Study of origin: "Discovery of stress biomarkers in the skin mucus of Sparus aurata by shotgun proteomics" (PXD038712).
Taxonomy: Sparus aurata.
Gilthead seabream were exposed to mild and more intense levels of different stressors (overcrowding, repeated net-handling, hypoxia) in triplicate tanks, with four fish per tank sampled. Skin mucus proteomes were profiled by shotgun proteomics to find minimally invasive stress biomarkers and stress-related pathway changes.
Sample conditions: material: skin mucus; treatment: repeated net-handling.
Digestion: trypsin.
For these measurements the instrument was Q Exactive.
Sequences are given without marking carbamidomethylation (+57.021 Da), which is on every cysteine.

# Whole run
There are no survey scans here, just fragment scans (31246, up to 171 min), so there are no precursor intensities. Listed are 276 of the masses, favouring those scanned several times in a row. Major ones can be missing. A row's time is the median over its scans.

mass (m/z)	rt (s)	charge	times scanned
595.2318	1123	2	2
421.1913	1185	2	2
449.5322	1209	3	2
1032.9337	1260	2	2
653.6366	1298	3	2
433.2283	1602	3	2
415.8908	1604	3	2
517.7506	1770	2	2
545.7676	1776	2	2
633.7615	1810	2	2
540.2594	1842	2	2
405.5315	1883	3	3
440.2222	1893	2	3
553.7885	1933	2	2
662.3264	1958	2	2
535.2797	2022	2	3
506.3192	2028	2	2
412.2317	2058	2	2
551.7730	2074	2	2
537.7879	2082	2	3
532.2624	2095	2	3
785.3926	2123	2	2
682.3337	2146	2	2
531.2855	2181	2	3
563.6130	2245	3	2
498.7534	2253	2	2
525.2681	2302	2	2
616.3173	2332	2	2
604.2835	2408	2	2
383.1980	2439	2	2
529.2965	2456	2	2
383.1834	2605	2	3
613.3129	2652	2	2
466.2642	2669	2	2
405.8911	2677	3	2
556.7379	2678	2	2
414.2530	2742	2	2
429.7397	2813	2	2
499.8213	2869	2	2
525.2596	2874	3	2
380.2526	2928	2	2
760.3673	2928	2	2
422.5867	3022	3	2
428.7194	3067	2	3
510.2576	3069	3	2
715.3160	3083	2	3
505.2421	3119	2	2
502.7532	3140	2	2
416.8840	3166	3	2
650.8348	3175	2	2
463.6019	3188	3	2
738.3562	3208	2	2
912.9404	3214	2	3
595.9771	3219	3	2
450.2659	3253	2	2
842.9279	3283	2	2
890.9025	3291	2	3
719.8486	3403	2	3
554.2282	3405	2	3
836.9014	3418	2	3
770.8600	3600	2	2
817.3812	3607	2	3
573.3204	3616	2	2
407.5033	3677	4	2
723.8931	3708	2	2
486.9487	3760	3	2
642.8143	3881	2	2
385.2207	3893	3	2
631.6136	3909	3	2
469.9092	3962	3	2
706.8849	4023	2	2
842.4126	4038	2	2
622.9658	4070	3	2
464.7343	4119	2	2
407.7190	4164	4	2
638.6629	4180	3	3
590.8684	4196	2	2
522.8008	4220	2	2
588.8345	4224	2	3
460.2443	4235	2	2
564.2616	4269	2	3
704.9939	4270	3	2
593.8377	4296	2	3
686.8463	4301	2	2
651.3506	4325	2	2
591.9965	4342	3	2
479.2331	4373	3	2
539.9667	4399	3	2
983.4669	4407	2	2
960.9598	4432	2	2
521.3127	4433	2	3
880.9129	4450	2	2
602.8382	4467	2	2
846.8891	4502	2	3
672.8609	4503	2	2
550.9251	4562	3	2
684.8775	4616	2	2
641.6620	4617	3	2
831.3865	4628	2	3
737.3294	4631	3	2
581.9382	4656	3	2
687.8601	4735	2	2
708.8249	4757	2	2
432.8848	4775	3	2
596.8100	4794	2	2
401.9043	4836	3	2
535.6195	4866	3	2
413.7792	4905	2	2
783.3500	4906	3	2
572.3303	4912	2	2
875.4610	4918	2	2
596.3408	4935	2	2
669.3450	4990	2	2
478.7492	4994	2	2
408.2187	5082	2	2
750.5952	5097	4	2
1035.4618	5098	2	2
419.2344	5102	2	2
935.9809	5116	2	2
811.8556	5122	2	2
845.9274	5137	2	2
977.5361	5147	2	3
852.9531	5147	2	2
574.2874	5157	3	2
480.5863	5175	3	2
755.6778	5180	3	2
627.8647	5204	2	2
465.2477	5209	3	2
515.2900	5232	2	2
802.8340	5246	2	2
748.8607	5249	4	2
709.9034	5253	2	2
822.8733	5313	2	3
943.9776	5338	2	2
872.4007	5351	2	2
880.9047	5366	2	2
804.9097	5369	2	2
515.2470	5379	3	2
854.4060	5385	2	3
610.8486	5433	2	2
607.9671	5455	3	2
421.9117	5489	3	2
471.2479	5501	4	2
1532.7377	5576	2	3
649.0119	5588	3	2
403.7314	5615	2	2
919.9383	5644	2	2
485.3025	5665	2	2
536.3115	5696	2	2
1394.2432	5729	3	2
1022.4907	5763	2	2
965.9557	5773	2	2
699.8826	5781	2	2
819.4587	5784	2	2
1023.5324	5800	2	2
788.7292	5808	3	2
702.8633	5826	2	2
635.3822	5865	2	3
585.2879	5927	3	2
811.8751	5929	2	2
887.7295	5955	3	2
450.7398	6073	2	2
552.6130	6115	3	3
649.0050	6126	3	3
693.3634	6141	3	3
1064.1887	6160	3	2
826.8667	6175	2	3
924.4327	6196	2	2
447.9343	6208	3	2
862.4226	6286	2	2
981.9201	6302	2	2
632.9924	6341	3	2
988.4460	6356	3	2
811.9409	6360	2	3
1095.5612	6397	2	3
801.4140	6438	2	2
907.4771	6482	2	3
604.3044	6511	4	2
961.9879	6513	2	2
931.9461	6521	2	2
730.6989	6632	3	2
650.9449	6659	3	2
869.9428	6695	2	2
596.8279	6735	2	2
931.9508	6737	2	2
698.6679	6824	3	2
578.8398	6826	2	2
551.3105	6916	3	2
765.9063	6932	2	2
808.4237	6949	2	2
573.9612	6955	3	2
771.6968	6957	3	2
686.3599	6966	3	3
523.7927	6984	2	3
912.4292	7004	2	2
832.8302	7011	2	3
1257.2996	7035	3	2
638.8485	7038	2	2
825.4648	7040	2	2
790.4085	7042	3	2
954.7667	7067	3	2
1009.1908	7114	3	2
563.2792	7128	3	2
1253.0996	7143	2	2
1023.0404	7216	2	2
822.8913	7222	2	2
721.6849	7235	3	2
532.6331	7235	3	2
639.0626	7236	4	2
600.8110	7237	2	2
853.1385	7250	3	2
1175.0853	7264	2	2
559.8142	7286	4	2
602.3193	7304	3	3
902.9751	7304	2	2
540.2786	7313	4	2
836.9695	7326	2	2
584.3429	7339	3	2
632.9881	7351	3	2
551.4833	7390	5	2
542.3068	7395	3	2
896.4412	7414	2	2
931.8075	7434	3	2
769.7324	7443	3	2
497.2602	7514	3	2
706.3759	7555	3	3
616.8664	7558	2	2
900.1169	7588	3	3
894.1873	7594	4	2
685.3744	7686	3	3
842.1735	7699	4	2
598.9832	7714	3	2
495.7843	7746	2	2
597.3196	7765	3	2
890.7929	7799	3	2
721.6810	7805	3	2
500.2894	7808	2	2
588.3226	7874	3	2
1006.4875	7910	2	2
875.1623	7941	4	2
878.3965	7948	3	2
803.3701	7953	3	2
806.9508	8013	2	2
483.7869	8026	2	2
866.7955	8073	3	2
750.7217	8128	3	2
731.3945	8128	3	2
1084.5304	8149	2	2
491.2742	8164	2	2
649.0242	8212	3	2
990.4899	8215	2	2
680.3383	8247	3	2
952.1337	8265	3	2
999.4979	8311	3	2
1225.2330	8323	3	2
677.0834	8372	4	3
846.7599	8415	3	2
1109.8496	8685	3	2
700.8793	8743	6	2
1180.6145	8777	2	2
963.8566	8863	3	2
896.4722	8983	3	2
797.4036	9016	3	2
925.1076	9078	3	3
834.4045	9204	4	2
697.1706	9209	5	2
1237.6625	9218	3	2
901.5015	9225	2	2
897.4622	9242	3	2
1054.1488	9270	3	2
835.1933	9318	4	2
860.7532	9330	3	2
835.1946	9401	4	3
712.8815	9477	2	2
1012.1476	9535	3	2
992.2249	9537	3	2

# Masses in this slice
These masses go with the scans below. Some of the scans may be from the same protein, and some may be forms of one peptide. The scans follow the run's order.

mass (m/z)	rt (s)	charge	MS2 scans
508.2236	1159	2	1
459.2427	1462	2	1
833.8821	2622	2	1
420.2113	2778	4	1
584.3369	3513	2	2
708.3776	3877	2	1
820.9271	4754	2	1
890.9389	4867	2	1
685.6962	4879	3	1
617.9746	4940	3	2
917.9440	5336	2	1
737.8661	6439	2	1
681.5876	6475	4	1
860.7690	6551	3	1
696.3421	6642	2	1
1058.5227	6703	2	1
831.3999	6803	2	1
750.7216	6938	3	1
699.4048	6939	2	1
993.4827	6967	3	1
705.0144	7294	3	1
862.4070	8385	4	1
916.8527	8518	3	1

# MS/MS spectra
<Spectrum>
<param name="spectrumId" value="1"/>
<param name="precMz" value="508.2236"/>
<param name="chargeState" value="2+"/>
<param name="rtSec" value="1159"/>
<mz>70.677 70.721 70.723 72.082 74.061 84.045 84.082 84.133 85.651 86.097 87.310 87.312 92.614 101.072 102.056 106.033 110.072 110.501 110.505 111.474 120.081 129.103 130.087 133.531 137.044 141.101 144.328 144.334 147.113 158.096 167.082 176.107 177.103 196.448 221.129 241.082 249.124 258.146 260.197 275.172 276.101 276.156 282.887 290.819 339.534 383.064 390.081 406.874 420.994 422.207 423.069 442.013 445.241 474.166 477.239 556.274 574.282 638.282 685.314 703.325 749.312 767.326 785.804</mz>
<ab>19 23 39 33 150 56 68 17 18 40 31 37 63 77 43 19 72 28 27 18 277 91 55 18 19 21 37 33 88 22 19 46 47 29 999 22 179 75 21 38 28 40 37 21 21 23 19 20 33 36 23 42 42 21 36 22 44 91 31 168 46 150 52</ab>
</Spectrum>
Putative peptide: TFEESM(ox)QK
Certainty: confident, 99%
Protein: Carbamoyl-phosphate synthase [ammonia], mitochondrial (CPS1, A0A671W8B0)
Ions assigned: {"a1+": 74.061, "E-H2O immonium": 84.045, "K-NH3 immonium": 84.082, "Q immonium": 101.072, "E immonium": 102.056, "F immonium": 120.081, "y1-H2O+": 129.103, "y1-NH3+": 130.087, "y1+": 147.113, "a2+": 221.129, "b2+": 249.124, "y2-NH3+": 258.146, "y2+": 275.172, "int. M(ox)Q": 276.101, "y3+": 422.207, "y4-CH4SO+": 445.241, "y5-CH4SO+": 574.282, "y5+": 638.282, "y6-CH4SO+": 703.325, "y6-H2O+": 749.312, "y6+": 767.326}

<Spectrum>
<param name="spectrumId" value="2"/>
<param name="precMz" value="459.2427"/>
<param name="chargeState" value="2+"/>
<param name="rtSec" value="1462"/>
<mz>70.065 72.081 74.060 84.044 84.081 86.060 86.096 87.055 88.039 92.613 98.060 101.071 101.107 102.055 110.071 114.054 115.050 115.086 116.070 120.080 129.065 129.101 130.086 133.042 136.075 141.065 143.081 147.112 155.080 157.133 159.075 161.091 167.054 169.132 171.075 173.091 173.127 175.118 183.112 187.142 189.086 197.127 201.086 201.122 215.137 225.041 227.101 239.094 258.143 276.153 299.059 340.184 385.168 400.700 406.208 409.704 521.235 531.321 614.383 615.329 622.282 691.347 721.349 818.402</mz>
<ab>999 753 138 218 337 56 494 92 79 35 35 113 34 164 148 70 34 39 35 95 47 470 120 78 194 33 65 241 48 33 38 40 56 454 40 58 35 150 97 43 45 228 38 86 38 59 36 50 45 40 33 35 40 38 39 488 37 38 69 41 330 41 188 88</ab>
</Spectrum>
Putative peptide: VPVTDCVK
Certainty: confident, 99%
Protein: COMM domain containing 8 (commd8, A0A671X9E4)
Ions assigned: {"P immonium": 70.065, "V immonium": 72.081, "T immonium": 74.060, "K-NH3 immonium": 84.081, "D immonium": 88.039, "K immonium": 101.107, "y1-H2O+": 129.101, "y1-NH3+": 130.086, "C(cam) immonium": 133.042, "y1+": 147.112, "a2+": 169.132, "int. VT-CO": 173.127, "int. VT-H2O": 183.112, "b2+": 197.127, "int. VT": 201.122, "y7-H2O++": 400.700, "y3+": 406.208, "y7++": 409.704, "y4+": 521.235, "y5+": 622.282, "y6+": 721.349, "y7+": 818.402}

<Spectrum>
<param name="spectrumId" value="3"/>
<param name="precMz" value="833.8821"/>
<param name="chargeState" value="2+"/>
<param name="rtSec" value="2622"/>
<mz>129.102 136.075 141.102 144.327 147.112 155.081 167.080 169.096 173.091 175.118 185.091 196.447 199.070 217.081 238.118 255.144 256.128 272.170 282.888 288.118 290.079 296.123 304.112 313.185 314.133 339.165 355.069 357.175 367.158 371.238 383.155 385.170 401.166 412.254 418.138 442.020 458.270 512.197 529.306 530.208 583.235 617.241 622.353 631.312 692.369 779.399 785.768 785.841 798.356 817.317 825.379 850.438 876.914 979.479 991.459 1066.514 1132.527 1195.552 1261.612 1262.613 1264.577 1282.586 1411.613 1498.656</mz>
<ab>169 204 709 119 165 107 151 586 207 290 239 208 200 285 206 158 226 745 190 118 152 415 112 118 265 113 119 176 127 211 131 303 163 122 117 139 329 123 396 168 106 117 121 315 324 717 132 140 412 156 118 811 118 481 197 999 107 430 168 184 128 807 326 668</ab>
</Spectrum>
Putative peptide: APSESESEASYASVPR
Certainty: confident, 99%
Protein: Tight junction protein 3 (tjp3, A0A671U5G7)
Ions assigned: {"Y immonium": 136.075, "a2+": 141.102, "int. PS-H2O": 167.080, "b2+": 169.096, "y1+": 175.118, "int. PS": 185.091, "int. SE-H2O": 199.070, "int. SE": 217.081, "b3-H2O+": 238.118, "y2-NH3+": 255.144, "b3+": 256.128, "y2+": 272.170, "int. SEA": 288.118, "int. PSE-H2O": 296.123, "int. SES": 304.112, "int. PSE": 314.133, "a4+": 357.175, "b4-H2O+": 367.158, "y3+": 371.238, "b4+": 385.170, "int. PSES": 401.166, "y4+": 458.270, "y5+": 529.306, "int. PSESE": 530.208, "b6-H2O+": 583.235, "int. PSESES": 617.241, "y6+": 692.369, "y7+": 779.399, "y15++": 798.356, "b8+": 817.317, "y8+": 850.438, "y9+": 979.479, "y10+": 1066.514, "y11+": 1195.552, "y12-H2O+": 1264.577, "y12+": 1282.586, "y14+": 1498.656}

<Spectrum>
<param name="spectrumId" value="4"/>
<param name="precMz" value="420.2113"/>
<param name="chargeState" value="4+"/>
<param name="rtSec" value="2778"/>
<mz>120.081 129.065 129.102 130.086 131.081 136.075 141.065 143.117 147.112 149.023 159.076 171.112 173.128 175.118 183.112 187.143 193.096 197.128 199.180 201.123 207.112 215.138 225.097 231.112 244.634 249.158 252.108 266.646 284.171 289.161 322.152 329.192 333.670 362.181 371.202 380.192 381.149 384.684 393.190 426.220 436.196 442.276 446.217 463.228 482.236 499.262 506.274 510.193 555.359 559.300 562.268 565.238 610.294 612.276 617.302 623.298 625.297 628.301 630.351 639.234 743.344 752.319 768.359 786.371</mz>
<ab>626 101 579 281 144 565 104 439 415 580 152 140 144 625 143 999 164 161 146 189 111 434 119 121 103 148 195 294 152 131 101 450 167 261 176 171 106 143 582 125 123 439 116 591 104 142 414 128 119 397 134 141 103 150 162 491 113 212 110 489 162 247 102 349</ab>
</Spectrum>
Putative peptide: ELHTPGSGLGTEQSHK
Certainty: probable, 90%
Protein: Potassium channel tetramerization domain containing 17 (kctd17, A0A671UIP0)
Ions assigned: {"y1-H2O+": 129.102, "y1-NH3+": 130.086, "y1+": 147.112, "a2+": 215.138, "y2+": 284.171, "b3-H2O+": 362.181, "y3+": 371.202, "b3+": 380.192, "y7-H2O++": 384.684, "int. HTPG": 393.190, "b4-H2O+": 463.228, "y4-NH3+": 482.236, "y4+": 499.262, "y5-H2O+": 610.294, "b6-H2O+": 617.302, "y5+": 628.301, "y7-H2O+": 768.359, "y7+": 786.371}

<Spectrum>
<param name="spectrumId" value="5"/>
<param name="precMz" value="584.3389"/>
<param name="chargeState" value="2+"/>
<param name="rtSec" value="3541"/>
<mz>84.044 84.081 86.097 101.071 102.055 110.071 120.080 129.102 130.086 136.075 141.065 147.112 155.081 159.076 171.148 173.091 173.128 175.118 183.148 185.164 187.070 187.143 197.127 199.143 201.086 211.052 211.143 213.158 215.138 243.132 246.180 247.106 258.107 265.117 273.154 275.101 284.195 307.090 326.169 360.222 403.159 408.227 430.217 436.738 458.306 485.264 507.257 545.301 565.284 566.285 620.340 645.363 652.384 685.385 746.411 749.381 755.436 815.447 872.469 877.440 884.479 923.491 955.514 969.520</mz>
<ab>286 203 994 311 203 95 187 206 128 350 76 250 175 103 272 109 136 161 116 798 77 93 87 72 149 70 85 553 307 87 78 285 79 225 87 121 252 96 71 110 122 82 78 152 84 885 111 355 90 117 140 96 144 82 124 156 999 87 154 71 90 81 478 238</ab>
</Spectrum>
Putative peptide: LVAEPLPSSVR
Certainty: probable, 95%
Protein: LIM domain and actin binding 1a (lima1a, A0A671V811)
Ions assigned: {"E-H2O immonium": 84.044, "L/I immonium": 86.097, "E immonium": 102.055, "y1+": 175.118, "a2+": 185.164, "b2+": 213.158, "y5++": 273.154, "b3+": 284.195, "y5+": 545.301, "y7+": 755.436, "y8+": 884.479, "y9+": 955.514}
Likely interfering peptide: EYQELM(ox)NVK (2+, m/z 585.28): y1+ 147.112, y2+ 246.180, y3+ 360.222, y4+ 507.257, y5+ 620.340, y6+ 749.381, y7+ 877.440

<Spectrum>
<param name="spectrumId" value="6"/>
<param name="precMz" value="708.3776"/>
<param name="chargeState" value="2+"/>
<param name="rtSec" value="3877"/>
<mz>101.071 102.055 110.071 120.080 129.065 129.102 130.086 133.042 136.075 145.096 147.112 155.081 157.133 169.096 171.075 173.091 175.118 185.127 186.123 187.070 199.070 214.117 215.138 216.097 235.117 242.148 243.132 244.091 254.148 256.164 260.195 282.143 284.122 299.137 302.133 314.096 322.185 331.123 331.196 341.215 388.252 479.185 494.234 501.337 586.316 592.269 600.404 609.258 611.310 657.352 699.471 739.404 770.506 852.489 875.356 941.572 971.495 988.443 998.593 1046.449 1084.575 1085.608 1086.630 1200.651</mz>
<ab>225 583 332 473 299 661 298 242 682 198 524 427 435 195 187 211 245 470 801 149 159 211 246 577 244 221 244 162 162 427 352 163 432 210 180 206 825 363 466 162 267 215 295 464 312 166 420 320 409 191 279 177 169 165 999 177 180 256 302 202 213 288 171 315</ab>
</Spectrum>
Putative peptide: TNDSGGNAVVLQLK
Certainty: confident, 99%
Protein: Complement C1q-like protein 4 (LOC115589657, A0A671W0Q7)
Ions assigned: {"Q immonium": 101.071, "y1-H2O+": 129.102, "y1-NH3+": 130.086, "y1+": 147.112, "b2-NH3+": 199.070, "b2+": 216.097, "y2+": 260.195, "b3-NH3+": 314.096, "b3+": 331.123, "int. VLQ": 341.215, "y3+": 388.252, "y4+": 501.337, "y5+": 600.404, "y6+": 699.471, "y7+": 770.506, "y9+": 941.572, "y10+": 998.593, "y12+": 1200.651}

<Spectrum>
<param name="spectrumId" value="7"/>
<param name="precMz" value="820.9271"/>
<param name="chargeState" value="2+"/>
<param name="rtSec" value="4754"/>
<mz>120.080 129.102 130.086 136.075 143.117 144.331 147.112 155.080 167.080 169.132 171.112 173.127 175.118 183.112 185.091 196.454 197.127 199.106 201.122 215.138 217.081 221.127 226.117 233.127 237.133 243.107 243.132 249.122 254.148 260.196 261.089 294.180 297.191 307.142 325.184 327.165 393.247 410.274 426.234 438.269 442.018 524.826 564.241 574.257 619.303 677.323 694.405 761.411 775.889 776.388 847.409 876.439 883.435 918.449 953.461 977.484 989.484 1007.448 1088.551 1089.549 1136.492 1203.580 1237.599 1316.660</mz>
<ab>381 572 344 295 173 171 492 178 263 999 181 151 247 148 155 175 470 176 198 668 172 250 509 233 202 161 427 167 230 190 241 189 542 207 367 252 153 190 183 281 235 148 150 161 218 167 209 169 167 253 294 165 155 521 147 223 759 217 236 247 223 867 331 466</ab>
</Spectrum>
Putative peptide: AGPVLDVAANSQEELK
Certainty: confident, 99%
Protein: 1-phosphatidylinositol 4,5-bisphosphate phosphodiesterase gamma (PLCG1, A0A671WFK0)
Ions assigned: {"y1-H2O+": 129.102, "y1-NH3+": 130.086, "y1+": 147.112, "b3+": 226.117, "int. GPV": 254.148, "y2+": 260.196, "a4+": 297.191, "b4+": 325.184, "a5+": 410.274, "b5+": 438.269, "y7+": 847.409, "y8+": 918.449, "y9+": 989.484, "y10+": 1088.551, "y10+ 13C": 1089.549, "y11+": 1203.580, "y12+": 1316.660}

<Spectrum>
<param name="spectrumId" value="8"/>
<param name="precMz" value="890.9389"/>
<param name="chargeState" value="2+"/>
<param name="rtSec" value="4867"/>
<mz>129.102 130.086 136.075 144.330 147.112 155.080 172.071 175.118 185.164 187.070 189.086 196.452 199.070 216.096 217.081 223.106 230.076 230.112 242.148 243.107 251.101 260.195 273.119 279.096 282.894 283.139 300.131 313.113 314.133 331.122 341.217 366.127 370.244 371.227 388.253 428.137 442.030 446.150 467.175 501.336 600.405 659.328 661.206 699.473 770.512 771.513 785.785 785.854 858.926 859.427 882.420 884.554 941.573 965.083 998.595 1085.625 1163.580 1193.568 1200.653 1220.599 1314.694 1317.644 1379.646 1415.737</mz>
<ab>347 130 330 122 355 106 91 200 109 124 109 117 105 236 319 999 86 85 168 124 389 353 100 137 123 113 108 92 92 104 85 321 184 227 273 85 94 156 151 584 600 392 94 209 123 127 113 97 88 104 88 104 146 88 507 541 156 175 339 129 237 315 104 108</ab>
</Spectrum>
Against scan 6, this peptide measures about 365.12 Da heavier. The peaks in common include that scan's y3+, y4+, y5+, y6+, y7+, y9+, y10+ and y12+.
Putative peptide: SYDTNDSGGNAVVLQLK
Certainty: confident, 99%
Protein: Complement C1q-like protein 4 (LOC115589657, A0A671W0Q7)
Ions assigned: {"y1-H2O+": 129.102, "y1-NH3+": 130.086, "Y immonium": 136.075, "y1+": 147.112, "int. GN": 172.071, "int. DT-CO": 189.086, "int. DT-H2O": 199.070, "int. TN": 216.096, "int. DT": 217.081, "a2+": 223.106, "int. ND": 230.076, "int. LQ": 242.148, "int. GNA": 243.107, "b2+": 251.101, "y2+": 260.195, "int. YD": 279.096, "int. GGNA": 300.131, "int. DTN-H2O": 313.113, "int. DTN": 331.122, "int. VLQ": 341.217, "b3+": 366.127, "y3-H2O+": 370.244, "y3-NH3+": 371.227, "y3+": 388.253, "int. DTND": 446.150, "b4+": 467.175, "y4+": 501.336, "y5+": 600.405, "y6+": 699.473, "y7+": 770.512, "prec-NH3++": 882.420, "y8+": 884.554, "y9+": 941.573, "y10+": 998.595, "y11+": 1085.625, "y12+": 1200.653, "y13+": 1314.694, "y14+": 1415.737}

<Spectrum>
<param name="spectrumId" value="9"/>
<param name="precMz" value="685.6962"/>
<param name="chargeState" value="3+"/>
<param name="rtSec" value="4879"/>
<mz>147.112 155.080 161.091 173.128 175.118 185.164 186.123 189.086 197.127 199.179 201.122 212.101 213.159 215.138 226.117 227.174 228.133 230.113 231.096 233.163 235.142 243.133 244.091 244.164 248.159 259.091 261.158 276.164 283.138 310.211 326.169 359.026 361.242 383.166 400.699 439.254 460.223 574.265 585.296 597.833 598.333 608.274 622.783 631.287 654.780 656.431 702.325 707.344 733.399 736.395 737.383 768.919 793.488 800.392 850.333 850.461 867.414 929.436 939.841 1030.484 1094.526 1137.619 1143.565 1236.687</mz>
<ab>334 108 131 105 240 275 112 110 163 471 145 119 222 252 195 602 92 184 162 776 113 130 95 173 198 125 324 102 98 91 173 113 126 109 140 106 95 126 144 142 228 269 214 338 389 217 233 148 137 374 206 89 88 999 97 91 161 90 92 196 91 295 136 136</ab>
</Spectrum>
Putative peptide: FLEEATQVSQEHPVVITK
Certainty: confident, 99%
Protein: Carbamoyl-phosphate synthase [ammonia], mitochondrial (CPS1, A0A671W8B0)
Ions assigned: {"y1+": 147.112, "a2+": 233.163, "y2+": 248.159, "b2+": 261.158, "y3+": 361.242, "y6+": 656.431, "y13++": 733.399, "y14++": 768.919, "y7+": 793.488, "y10+": 1137.619, "y11+": 1236.687}

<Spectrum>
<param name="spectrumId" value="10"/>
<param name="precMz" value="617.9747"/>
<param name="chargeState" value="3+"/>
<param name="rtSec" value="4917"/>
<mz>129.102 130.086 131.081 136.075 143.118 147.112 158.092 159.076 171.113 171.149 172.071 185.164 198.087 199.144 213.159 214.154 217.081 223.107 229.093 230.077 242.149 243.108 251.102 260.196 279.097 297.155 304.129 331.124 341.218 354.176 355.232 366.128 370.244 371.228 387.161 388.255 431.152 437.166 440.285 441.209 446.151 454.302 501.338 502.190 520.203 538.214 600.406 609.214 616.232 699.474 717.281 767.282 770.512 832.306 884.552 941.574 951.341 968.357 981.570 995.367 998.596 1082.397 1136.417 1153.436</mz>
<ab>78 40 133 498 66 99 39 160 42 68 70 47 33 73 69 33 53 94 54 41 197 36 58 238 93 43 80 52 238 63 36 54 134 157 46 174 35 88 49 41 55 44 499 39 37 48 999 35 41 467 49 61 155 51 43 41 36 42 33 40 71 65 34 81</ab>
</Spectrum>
Relative to scan 8, the neutral mass is about 71.04 Da heavier. Recurring here: scan 8's y3+, y4+, y5+, y6+, y7+, y8+, y9+ and y10+. Moved by the same mass: scan 8's b3+ to 437.166 (b4+ here), b4+ to 538.214 (b5+ here).
Putative peptide: ASYDTNDSGGNAVVLQLK
Certainty: confident, 99%
Protein: Complement C1q-like protein 4 (LOC115589657, A0A671W0Q7)
Ions assigned: {"y1-H2O+": 129.102, "y1-NH3+": 130.086, "a2+": 131.081, "Y immonium": 136.075, "int. AV-CO": 143.118, "y1+": 147.112, "b2+": 159.076, "int. AV": 171.113, "int. VV-CO": 171.149, "int. GN": 172.071, "int. VL-CO": 185.164, "int. VV": 199.144, "int. VL": 213.159, "int. LQ-CO": 214.154, "int. DT": 217.081, "int. SY-CO": 223.107, "int. GGN": 229.093, "int. ND": 230.077, "int. LQ": 242.149, "int. GNA": 243.108, "int. SY": 251.102, "y2+": 260.196, "int. YD": 279.097, "b3-H2O+": 304.129, "int. DTN": 331.124, "int. VLQ": 341.218, "int. LQL": 355.232, "int. SYD": 366.128, "y3-H2O+": 370.244, "y3-NH3+": 371.228, "y3+": 388.255, "b4+": 437.166, "int. VVLQ": 440.285, "int. DTND": 446.151, "int. VLQL": 454.302, "y4+": 501.338, "b5-H2O+": 520.203, "b5+": 538.214, "y5+": 600.406, "y6+": 699.474, "b7+": 767.282, "y7+": 770.512, "y8+": 884.552, "y9+": 941.574, "b10+": 968.357, "y10-NH3+": 981.570, "y10+": 998.596, "b11+": 1082.397, "b12-NH3+": 1136.417, "b12+": 1153.436}

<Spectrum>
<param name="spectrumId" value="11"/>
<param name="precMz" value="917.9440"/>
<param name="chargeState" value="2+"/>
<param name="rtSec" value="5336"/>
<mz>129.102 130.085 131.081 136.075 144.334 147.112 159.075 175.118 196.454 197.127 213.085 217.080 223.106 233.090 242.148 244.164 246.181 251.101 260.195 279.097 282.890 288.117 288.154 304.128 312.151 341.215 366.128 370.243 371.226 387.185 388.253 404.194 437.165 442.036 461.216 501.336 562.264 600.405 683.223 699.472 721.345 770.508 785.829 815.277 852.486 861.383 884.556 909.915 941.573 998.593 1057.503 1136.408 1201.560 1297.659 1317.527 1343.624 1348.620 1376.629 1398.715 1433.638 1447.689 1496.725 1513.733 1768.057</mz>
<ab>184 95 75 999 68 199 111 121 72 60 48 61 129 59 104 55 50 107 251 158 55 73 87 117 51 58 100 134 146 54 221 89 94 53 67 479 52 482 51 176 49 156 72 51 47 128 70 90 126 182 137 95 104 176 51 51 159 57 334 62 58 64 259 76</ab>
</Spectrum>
Against scan 10, the neutral mass is about 17.03 Da lighter. Shared peaks include that scan's y3+, y4+, y5+, y6+, y7+, y8+, y9+ and y10+. Shifted by that mass: that scan's b12+ to 1136.408.
Putative peptide: ASYDTN(-nh3)DSGGNAVVLQLK
Certainty: likely, 70%
Protein: Complement C1q-like protein 4 (LOC115589657, A0A671W0Q7), if the peptide is right
Ions assigned: {"y1-H2O+": 129.102, "y1-NH3+": 130.085, "a2+": 131.081, "Y immonium": 136.075, "y1+": 147.112, "b2+": 159.075, "int. DT": 217.080, "int. SY-CO": 223.106, "int. SY-H2O": 233.090, "int. LQ": 242.148, "int. SY": 251.101, "y2+": 260.195, "int. YD": 279.097, "b3-H2O+": 304.128, "int. VLQ": 341.215, "int. SYD": 366.128, "y3-H2O+": 370.243, "y3-NH3+": 371.226, "y3+": 388.253, "b4+": 437.165, "y4+": 501.336, "y5+": 600.405, "y6+": 699.472, "y7+": 770.508, "y8+": 884.556, "y9+": 941.573, "y10+": 998.593, "b12+": 1136.408, "y13+": 1297.659, "y14+": 1398.715, "y15-NH3+": 1496.725, "y15+": 1513.733}

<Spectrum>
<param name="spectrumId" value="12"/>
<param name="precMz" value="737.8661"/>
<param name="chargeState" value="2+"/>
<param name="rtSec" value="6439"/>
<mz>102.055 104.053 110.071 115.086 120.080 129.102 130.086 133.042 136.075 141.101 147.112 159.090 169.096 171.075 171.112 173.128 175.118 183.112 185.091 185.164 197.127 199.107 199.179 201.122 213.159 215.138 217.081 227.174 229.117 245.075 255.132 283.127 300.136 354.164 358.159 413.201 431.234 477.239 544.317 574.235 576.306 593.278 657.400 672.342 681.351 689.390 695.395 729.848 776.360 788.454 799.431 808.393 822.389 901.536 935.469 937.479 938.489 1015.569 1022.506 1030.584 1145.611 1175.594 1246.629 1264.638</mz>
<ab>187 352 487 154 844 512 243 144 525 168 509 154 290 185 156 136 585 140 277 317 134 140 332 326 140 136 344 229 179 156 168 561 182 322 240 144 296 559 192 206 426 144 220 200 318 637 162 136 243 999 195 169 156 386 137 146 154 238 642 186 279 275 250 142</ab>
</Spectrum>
Putative peptide: MPACNLMLLGAQR
Certainty: probable, 90%
Protein: U4/U6 small nuclear ribonucleoprotein Prp31 (PRPF31, A0A671XIM9)
Ions assigned: {"M immonium": 104.053, "C(cam) immonium": 133.042, "y1+": 175.118, "b3+": 300.136, "y4+": 431.234, "y5+": 544.317, "y6+": 657.400, "y12++": 672.342, "y9+": 1015.569, "y10+": 1175.594, "y11+": 1246.629}

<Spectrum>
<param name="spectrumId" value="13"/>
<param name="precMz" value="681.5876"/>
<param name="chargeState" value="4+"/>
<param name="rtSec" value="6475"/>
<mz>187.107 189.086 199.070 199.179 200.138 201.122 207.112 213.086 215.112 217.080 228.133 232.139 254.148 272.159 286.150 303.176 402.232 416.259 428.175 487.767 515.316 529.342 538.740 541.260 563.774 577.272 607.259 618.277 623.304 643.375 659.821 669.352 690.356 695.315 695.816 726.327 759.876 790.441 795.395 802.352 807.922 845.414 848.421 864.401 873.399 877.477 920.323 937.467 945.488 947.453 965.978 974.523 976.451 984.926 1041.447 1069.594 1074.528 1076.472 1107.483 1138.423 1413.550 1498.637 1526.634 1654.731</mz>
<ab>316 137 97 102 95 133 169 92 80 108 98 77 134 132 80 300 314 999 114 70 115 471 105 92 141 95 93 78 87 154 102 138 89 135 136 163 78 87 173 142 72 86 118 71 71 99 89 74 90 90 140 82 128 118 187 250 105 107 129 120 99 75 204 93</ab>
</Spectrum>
Putative peptide: DTDQYERDDFQIKPTDNLILAGR
Certainty: confident, 99%
Protein: Periodic tryptophan protein 1 homolog (PWP1, A0A671UJ54)
Ions assigned: {"a2+": 189.086, "b2-H2O+": 199.070, "y2-NH3+": 215.112, "b2+": 217.080, "y2+": 232.139, "y3-NH3+": 286.150, "y3+": 303.176, "y4+": 416.259, "int. PTDN": 428.175, "y5+": 529.342, "int. PTDNL": 541.260, "int. QYER": 577.272, "b15+++": 618.277, "b17++": 1041.447, "y10+": 1069.594, "b9+": 1138.423, "b11+": 1413.550, "a12+": 1498.637, "b12+": 1526.634, "b13+": 1654.731}

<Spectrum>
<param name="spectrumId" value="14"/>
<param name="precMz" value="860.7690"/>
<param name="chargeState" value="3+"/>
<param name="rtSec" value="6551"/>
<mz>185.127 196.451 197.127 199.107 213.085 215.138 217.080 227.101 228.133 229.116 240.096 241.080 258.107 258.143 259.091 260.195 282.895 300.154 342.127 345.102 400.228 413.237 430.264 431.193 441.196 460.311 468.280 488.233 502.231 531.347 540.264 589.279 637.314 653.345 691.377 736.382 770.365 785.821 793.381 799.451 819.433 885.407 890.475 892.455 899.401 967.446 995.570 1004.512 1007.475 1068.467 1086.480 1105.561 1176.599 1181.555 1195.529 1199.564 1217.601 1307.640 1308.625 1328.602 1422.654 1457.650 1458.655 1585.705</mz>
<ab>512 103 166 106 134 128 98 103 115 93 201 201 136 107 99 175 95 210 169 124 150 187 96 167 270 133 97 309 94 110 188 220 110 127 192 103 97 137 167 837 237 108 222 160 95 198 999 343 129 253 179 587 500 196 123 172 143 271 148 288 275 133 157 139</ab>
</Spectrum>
Putative peptide: ESVVFHADGGSLEEQPVPDEVVLK
Certainty: probable, 90%
Protein: Serine/threonine-protein kinase RIO3 (RIOK3, A0A671WQX3)
Ions assigned: {"b2+": 217.080, "int. GSL": 258.143, "y2+": 260.195, "int. PDE": 342.127, "y7++": 400.228, "int. VPDE": 441.196, "int. PDEVV": 540.264, "int. PVPDEV": 637.314, "int. PDEVVL": 653.345, "y7+": 799.451, "b8+": 885.407, "y9+": 995.570, "b11-H2O+": 1068.467, "b11+": 1086.480, "b12-H2O+": 1181.555, "b12+": 1199.564, "b13+": 1328.602, "b14+": 1457.650, "b14+ 13C": 1458.655, "b15+": 1585.705}

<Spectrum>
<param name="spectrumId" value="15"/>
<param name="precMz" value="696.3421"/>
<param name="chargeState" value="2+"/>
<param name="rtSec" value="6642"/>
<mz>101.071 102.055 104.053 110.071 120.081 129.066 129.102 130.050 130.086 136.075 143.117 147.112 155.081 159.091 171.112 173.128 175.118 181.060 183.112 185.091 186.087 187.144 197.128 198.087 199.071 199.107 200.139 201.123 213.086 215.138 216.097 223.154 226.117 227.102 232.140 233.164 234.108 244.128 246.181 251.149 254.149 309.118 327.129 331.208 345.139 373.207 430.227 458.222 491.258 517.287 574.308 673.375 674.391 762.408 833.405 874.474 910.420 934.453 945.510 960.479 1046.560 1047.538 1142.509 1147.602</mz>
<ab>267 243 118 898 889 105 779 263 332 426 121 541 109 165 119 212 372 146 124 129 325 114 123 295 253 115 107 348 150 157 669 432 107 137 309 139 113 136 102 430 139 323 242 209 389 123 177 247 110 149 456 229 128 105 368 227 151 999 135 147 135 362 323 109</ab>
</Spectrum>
Putative peptide: (ac)-SSQITCVGWVGR
Certainty: confident, 99%
Protein: Periodic tryptophan protein 1 homolog (PWP1, A0A671UJ54)
Ions assigned: {"Q immonium": 101.071, "a1+": 102.055, "b1+": 130.050, "W immonium": 159.091, "y1+": 175.118, "b2-H2O+": 199.071, "y2+": 232.140, "b3-H2O+": 327.129, "y3+": 331.208, "b3+": 345.139, "a4+": 430.227, "b4+": 458.222, "y4+": 517.287, "y5+": 574.308, "y6+": 673.375, "y7+": 833.405, "y8+": 934.453, "y9+": 1047.538}

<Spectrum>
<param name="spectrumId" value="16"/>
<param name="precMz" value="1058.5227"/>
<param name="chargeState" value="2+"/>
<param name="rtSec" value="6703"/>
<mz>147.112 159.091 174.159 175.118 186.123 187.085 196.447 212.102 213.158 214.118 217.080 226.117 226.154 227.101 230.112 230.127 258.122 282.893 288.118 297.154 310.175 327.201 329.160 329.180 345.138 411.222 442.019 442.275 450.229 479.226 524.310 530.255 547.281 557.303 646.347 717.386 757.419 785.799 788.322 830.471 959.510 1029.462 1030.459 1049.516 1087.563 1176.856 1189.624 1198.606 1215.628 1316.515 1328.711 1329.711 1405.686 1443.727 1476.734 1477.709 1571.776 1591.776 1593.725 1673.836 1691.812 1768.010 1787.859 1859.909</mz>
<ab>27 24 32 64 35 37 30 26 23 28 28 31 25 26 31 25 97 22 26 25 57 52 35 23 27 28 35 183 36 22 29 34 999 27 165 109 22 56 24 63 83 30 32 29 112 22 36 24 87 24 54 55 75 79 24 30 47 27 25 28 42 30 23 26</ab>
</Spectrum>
Putative peptide: AWADTQDLQQELAVPSSTR
Certainty: confident, 99%
Protein: Carbamoyl-phosphate synthase [ammonia], mitochondrial (CPS1, A0A671W8B0)
Ions assigned: {"W immonium": 159.091, "y1+": 175.118, "int. TQ-H2O": 212.102, "int. DT": 217.080, "int. TQ": 230.112, "a2+": 230.127, "b2+": 258.122, "int. ADT": 288.118, "b3+": 329.160, "int. DTQ": 345.138, "y4+": 450.229, "y5-NH3+": 530.255, "y5+": 547.281, "y6+": 646.347, "y7+": 717.386, "b7+": 788.322, "y8+": 830.471, "y9+": 959.510, "b9+": 1029.462, "b9+ 13C": 1030.459, "prec-H2O++": 1049.516, "y10+": 1087.563, "y11-NH3+": 1198.606, "y11+": 1215.628, "y12+": 1328.711, "y12+ 13C": 1329.711, "y13+": 1443.727, "y16+": 1787.859}

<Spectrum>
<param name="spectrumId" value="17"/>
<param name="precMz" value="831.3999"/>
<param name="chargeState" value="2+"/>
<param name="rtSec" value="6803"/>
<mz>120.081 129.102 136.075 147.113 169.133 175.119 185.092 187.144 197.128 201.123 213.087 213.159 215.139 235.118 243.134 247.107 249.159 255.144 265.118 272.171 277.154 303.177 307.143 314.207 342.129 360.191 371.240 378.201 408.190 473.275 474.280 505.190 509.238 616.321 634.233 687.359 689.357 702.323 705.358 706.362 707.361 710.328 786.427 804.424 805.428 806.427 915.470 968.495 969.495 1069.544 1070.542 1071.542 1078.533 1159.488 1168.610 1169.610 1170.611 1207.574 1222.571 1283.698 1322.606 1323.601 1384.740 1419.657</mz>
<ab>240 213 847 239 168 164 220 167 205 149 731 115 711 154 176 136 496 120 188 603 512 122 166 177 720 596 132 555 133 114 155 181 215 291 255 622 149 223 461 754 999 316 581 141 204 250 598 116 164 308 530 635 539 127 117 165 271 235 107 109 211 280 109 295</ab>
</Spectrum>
Putative peptide: ELPDEYEVANMVPR
Certainty: probable, 90%
Protein: Tight junction protein 3 (tjp3, A0A671U5G7)
Ions assigned: {"Y immonium": 136.075, "y1+": 175.119, "a2+": 215.139, "b2+": 243.134, "y2-NH3+": 255.144, "y2+": 272.171, "int. PDE": 342.129, "y3+": 371.240, "int. PDEY": 505.190, "y5+": 616.321, "int. PDEYE": 634.233, "y6+": 687.359, "y12++": 710.328, "y7+": 786.427, "y8+": 915.470, "y9+": 1078.533, "y10+": 1207.574, "y11+": 1322.606, "y11+ 13C": 1323.601, "y12+": 1419.657}

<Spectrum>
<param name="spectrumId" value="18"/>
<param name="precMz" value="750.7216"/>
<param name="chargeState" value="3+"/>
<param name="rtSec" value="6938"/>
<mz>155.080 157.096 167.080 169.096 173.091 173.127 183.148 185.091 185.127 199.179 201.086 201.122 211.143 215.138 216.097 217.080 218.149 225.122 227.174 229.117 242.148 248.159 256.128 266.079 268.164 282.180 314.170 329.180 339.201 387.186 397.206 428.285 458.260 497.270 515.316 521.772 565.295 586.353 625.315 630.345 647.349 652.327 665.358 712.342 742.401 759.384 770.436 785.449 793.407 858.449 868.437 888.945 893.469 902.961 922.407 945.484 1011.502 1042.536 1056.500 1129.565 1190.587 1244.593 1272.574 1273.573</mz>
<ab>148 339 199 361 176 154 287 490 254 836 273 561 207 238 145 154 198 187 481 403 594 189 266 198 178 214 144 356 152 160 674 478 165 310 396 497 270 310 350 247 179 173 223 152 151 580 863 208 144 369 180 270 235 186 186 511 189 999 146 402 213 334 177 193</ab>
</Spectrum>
Putative peptide: IQSPAPALDLDSPSVEDSPLAK
Certainty: confident, 99%
Protein: LIM domain and actin binding 1a (lima1a, A0A671V811)
Ions assigned: {"int. SP-CO": 157.096, "int. SP-H2O": 167.080, "int. PA": 169.096, "int. PL-CO": 183.148, "int. SP": 185.091, "int. AL": 185.127, "y2-NH3+": 201.122, "int. PL": 211.143, "int. QS": 216.097, "y2+": 218.149, "b2-NH3+": 225.122, "int. LD": 229.117, "b2+": 242.148, "int. SPA": 256.128, "int. PAL": 282.180, "b3+": 329.180, "int. PALD": 397.206, "y4+": 428.285, "b5+": 497.270, "y5+": 515.316, "y10++": 521.772, "int. PAPALD": 565.295, "int. PALDLD": 625.315, "y6+": 630.345, "b7-H2O+": 647.349, "b7+": 665.358, "y7+": 759.384, "y8+": 858.449, "y17-H2O++": 868.437, "b9+": 893.469, "y9+": 945.484, "y10+": 1042.536, "y11+": 1129.565, "y12+": 1244.593}

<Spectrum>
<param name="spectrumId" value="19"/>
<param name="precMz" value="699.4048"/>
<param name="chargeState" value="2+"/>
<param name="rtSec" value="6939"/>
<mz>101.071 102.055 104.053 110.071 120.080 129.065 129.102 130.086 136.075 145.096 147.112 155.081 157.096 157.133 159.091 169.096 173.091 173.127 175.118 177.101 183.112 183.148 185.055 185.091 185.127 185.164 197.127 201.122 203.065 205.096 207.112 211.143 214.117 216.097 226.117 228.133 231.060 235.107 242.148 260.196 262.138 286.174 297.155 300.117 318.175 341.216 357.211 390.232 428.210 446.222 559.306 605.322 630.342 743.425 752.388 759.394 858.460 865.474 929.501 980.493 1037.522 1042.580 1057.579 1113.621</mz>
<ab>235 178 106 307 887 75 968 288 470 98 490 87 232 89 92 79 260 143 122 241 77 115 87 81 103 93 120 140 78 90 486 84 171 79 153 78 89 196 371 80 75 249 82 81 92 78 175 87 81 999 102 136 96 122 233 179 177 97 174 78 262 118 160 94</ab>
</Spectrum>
Putative peptide: GAIVNSLLAIPSDK
Certainty: confident, 99%
Protein: Activating signal cointegrator 1 complex subunit 3 (ASCC3, A0A671V9B2)
Ions assigned: {"a2+": 101.071, "b2+": 129.065, "y1-H2O+": 129.102, "y1-NH3+": 130.086, "y1+": 147.112, "b3+": 242.148, "y2+": 262.138, "int. PSD": 300.117, "b4+": 341.216, "y4-H2O+": 428.210, "y4+": 446.222, "y5+": 559.306, "y6+": 630.342, "y7+": 743.425, "y10+": 1057.579}

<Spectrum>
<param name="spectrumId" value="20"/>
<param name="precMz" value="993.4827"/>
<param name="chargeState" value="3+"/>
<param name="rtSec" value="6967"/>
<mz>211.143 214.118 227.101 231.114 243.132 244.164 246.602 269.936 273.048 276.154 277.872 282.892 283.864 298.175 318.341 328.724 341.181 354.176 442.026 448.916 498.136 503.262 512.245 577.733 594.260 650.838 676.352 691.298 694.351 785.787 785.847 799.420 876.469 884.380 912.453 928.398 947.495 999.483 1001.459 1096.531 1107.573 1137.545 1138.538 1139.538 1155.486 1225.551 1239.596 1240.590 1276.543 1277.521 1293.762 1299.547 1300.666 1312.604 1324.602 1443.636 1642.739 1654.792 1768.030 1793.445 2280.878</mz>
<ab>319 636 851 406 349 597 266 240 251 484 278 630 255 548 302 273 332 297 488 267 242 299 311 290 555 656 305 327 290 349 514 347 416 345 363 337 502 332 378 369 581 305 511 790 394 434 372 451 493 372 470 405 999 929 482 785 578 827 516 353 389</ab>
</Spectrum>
Putative peptide: YSVNEPTYAEPEPLSPQQASLSAIEEK with an M+1 precursor
Certainty: possible, 55%
Lower-ranked matches: YSVN(deam)EPTYAEPEPLSPQQASLSAIEEK [unlikely, 35%]
The extra dalton could be deamidation or an isotope peak.
Protein: Tight junction protein 3 (tjp3, A0A671U5G7)
Ions assigned, assuming the first: {"y2+": 276.154, "y12++": 650.838, "y6+": 676.352, "y13++": 694.351, "y15++": 799.420, "y8+": 876.469, "y9+": 947.495, "y12+": 1300.666}

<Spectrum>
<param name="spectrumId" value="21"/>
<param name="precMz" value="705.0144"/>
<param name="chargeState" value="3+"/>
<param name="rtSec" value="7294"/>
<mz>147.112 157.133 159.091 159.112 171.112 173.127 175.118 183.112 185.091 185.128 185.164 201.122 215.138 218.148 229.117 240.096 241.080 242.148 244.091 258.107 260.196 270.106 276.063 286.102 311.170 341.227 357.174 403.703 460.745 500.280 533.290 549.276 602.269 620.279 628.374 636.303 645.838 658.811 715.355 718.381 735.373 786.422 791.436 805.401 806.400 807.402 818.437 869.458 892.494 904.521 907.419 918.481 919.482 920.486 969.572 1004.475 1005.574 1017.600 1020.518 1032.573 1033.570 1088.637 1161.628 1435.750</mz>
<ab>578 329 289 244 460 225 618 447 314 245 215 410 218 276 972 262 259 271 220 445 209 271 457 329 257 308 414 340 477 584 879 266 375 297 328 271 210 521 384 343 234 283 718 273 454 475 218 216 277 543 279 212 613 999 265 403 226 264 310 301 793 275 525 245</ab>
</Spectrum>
Putative peptide: DCTTTVSMEALLYKPIDR
Certainty: confident, 99%
Protein: ABR activator of RhoGEF and GTPase (ABR, A0A671YJU5)
Ions assigned: {"y1+": 175.118, "b2+": 276.063, "y4+": 500.280, "y5+": 628.374, "y12++": 718.381, "y6+": 791.436, "y14++": 818.437, "y7+": 904.521, "y16++": 919.482, "y8+": 1017.600, "y9+": 1088.637, "y12+": 1435.750}

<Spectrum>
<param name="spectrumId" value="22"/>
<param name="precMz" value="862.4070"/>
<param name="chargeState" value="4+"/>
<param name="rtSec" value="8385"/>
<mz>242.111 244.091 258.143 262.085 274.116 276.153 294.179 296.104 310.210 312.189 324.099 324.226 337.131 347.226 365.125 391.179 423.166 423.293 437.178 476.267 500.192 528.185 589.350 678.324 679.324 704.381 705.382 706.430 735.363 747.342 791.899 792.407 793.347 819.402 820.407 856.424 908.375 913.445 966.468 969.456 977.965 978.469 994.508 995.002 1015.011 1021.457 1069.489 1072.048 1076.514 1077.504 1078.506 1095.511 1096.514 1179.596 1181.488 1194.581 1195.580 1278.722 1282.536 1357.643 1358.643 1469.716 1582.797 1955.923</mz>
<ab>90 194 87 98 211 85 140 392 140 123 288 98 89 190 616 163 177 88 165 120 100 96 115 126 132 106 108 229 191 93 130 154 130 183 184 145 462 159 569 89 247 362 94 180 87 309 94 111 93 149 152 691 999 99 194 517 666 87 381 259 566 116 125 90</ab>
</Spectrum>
Putative peptide: VPLLASEDMREDLIENEPITCIDDTSVDEK
Certainty: confident, 99%
Protein: Protein arginine N-methyltransferase 5 (PRMT5, A0A671X8J4)
Ions assigned: {"y2-H2O+": 258.143, "y2+": 276.153, "int. PIT-H2O": 294.179, "b3+": 310.210, "int. PIT": 312.189, "int. PLL": 324.226, "y3+": 391.179, "b4+": 423.293, "y6+": 678.324, "b13++": 735.363, "b14++": 791.899, "b14++ 13C": 792.407, "y7+": 793.347, "b15++": 856.424, "y8+": 908.375, "b16++": 913.445, "b17-NH3++": 969.456, "b17++": 977.965, "b17++ 13C": 978.469, "y9+": 1021.457, "y10+": 1181.488, "y11+": 1282.536, "b13+": 1469.716, "b14+": 1582.797}
Likely interfering peptide: GFCYVEFDDLESLK (2+, m/z 861.39): y3+ 347.226, b3+ 365.125, y4+ 476.267, b4+ 528.185, y5+ 589.350, y6+ 704.381, y7+ 819.402, y8+ 966.468, y9+ 1095.511, y10+ 1194.581, y11+ 1357.643

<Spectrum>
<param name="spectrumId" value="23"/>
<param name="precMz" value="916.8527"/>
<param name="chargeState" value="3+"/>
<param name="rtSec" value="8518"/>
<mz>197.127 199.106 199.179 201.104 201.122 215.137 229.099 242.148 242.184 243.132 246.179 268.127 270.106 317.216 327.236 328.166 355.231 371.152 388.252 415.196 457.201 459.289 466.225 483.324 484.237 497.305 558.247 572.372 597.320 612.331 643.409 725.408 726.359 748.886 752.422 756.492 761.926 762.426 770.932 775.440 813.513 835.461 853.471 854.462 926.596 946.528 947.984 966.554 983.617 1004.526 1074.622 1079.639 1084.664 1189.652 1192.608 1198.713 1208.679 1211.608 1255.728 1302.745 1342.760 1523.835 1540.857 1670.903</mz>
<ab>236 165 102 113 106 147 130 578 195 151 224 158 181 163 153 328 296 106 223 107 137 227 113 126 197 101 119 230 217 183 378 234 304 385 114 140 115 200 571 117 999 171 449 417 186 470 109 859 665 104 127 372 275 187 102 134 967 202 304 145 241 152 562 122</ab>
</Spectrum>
Putative peptide: AGILKPGDTIIEPTSGNTGIGLALAAAVK
Certainty: confident, 99%
Protein: Cystathionine beta-synthase (CBS, A0A671XCX4)
Ions assigned: {"int. TI-H2O": 197.127, "int. PT": 199.106, "int. TI": 215.137, "b3+": 242.148, "int. LK": 242.184, "int. IE": 243.132, "y2+": 246.179, "int. PGD": 270.106, "y3+": 317.216, "a4+": 327.236, "b4+": 355.231, "int. PGDT": 371.152, "y4+": 388.252, "int. PTSGN": 457.201, "y5+": 459.289, "b5+": 483.324, "int. PGDTI": 484.237, "int. PTSGNT": 558.247, "y6+": 572.372, "int. PGDTII": 597.320, "y7+": 643.409, "b8+": 752.422, "y8+": 756.492, "y17-H2O++": 761.926, "y17-NH3++": 762.426, "y17++": 770.932, "y9+": 813.513, "b9+": 853.471, "y10+": 926.596, "b10+": 966.554, "y11+": 983.617, "b11+": 1079.639, "y12+": 1084.664, "y13+": 1198.713, "b12+": 1208.679, "y14+": 1255.728, "y15+": 1342.760, "y17-NH3+": 1523.835, "y17+": 1540.857}
Likely interfering peptide: MPVSAQQLFECGVLDKPTFNQLVK (3+, m/z 917.14): b2+ 229.099, b3+ 328.166, b4+ 415.196, y8+ 946.528, y9+ 1074.622, y10+ 1189.652

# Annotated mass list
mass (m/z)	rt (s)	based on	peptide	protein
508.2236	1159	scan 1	TFEESM(ox)QK	CPS1
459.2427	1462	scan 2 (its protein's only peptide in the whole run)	VPVTDCVK	commd8 (rests on one peptide)
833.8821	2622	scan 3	APSESESEASYASVPR	tjp3
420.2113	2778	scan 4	ELHTPGSGLGTEQSHK	kctd17
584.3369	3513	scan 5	LVAEPLPSSVR	lima1a
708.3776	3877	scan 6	TNDSGGNAVVLQLK	Complement C1q-like protein 4 (A0A671W0Q7)
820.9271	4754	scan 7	AGPVLDVAANSQEELK	PLCG1
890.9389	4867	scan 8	SYDTNDSGGNAVVLQLK	Complement C1q-like protein 4 (A0A671W0Q7)
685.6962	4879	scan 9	FLEEATQVSQEHPVVITK	CPS1
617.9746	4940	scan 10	ASYDTNDSGGNAVVLQLK	Complement C1q-like protein 4 (A0A671W0Q7)
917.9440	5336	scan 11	ASYDTN(-nh3)DSGGNAVVLQLK (uncertain)	Complement C1q-like protein 4 (A0A671W0Q7), if the peptide is right
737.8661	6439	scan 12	MPACNLMLLGAQR	PRPF31
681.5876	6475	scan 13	DTDQYERDDFQIKPTDNLILAGR	PWP1
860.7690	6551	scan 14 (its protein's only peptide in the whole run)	ESVVFHADGGSLEEQPVPDEVVLK	RIOK3 (rests on one peptide)
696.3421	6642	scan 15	(ac)-SSQITCVGWVGR	PWP1
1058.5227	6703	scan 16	AWADTQDLQQELAVPSSTR	CPS1
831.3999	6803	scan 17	ELPDEYEVANMVPR	tjp3
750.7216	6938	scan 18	IQSPAPALDLDSPSVEDSPLAK	lima1a
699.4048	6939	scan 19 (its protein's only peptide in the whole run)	GAIVNSLLAIPSDK	ASCC3 (rests on one peptide)
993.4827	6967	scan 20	YSVNEPTYAEPEPLSPQQASLSAIEEK with an M+1 precursor (uncertain)	tjp3
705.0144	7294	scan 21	DCTTTVSMEALLYKPIDR	ABR
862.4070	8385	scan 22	VPLLASEDMREDLIENEPITCIDDTSVDEK	PRMT5
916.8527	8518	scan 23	AGILKPGDTIIEPTSGNTGIGLALAAAVK	CBS

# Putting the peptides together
- Scans 1, 9 and 16: 3 peptides of Carbamoyl-phosphate synthase [ammonia], mitochondrial (CPS1, A0A671W8B0). These scans cover residues 837-844, 865-883 and 1184-1201 of its 1538 residues.
- Scans 3, 17 and 20: 3 peptides of Tight junction protein 3 (tjp3, A0A671U5G7). These scans cover residues 560-575, 946-959 and 1249-1275 of its 1339 residues.
- Scans 5 and 18: 2 peptides of LIM domain and actin binding 1a (lima1a, A0A671V811). These scans cover residues 57-67 and 392-413 of its 698 residues.
- Scans 6, 8 and 10: 3 peptides of Complement C1q-like protein 4 (LOC115589657, A0A671W0Q7). These scans cover residues 120-137 of its 175 residues. Scan 11 may belong here too.
- Scans 13 and 15: 2 peptides of Periodic tryptophan protein 1 homolog (PWP1, A0A671UJ54). These scans cover residues 2-13 and 127-149 of its 494 residues.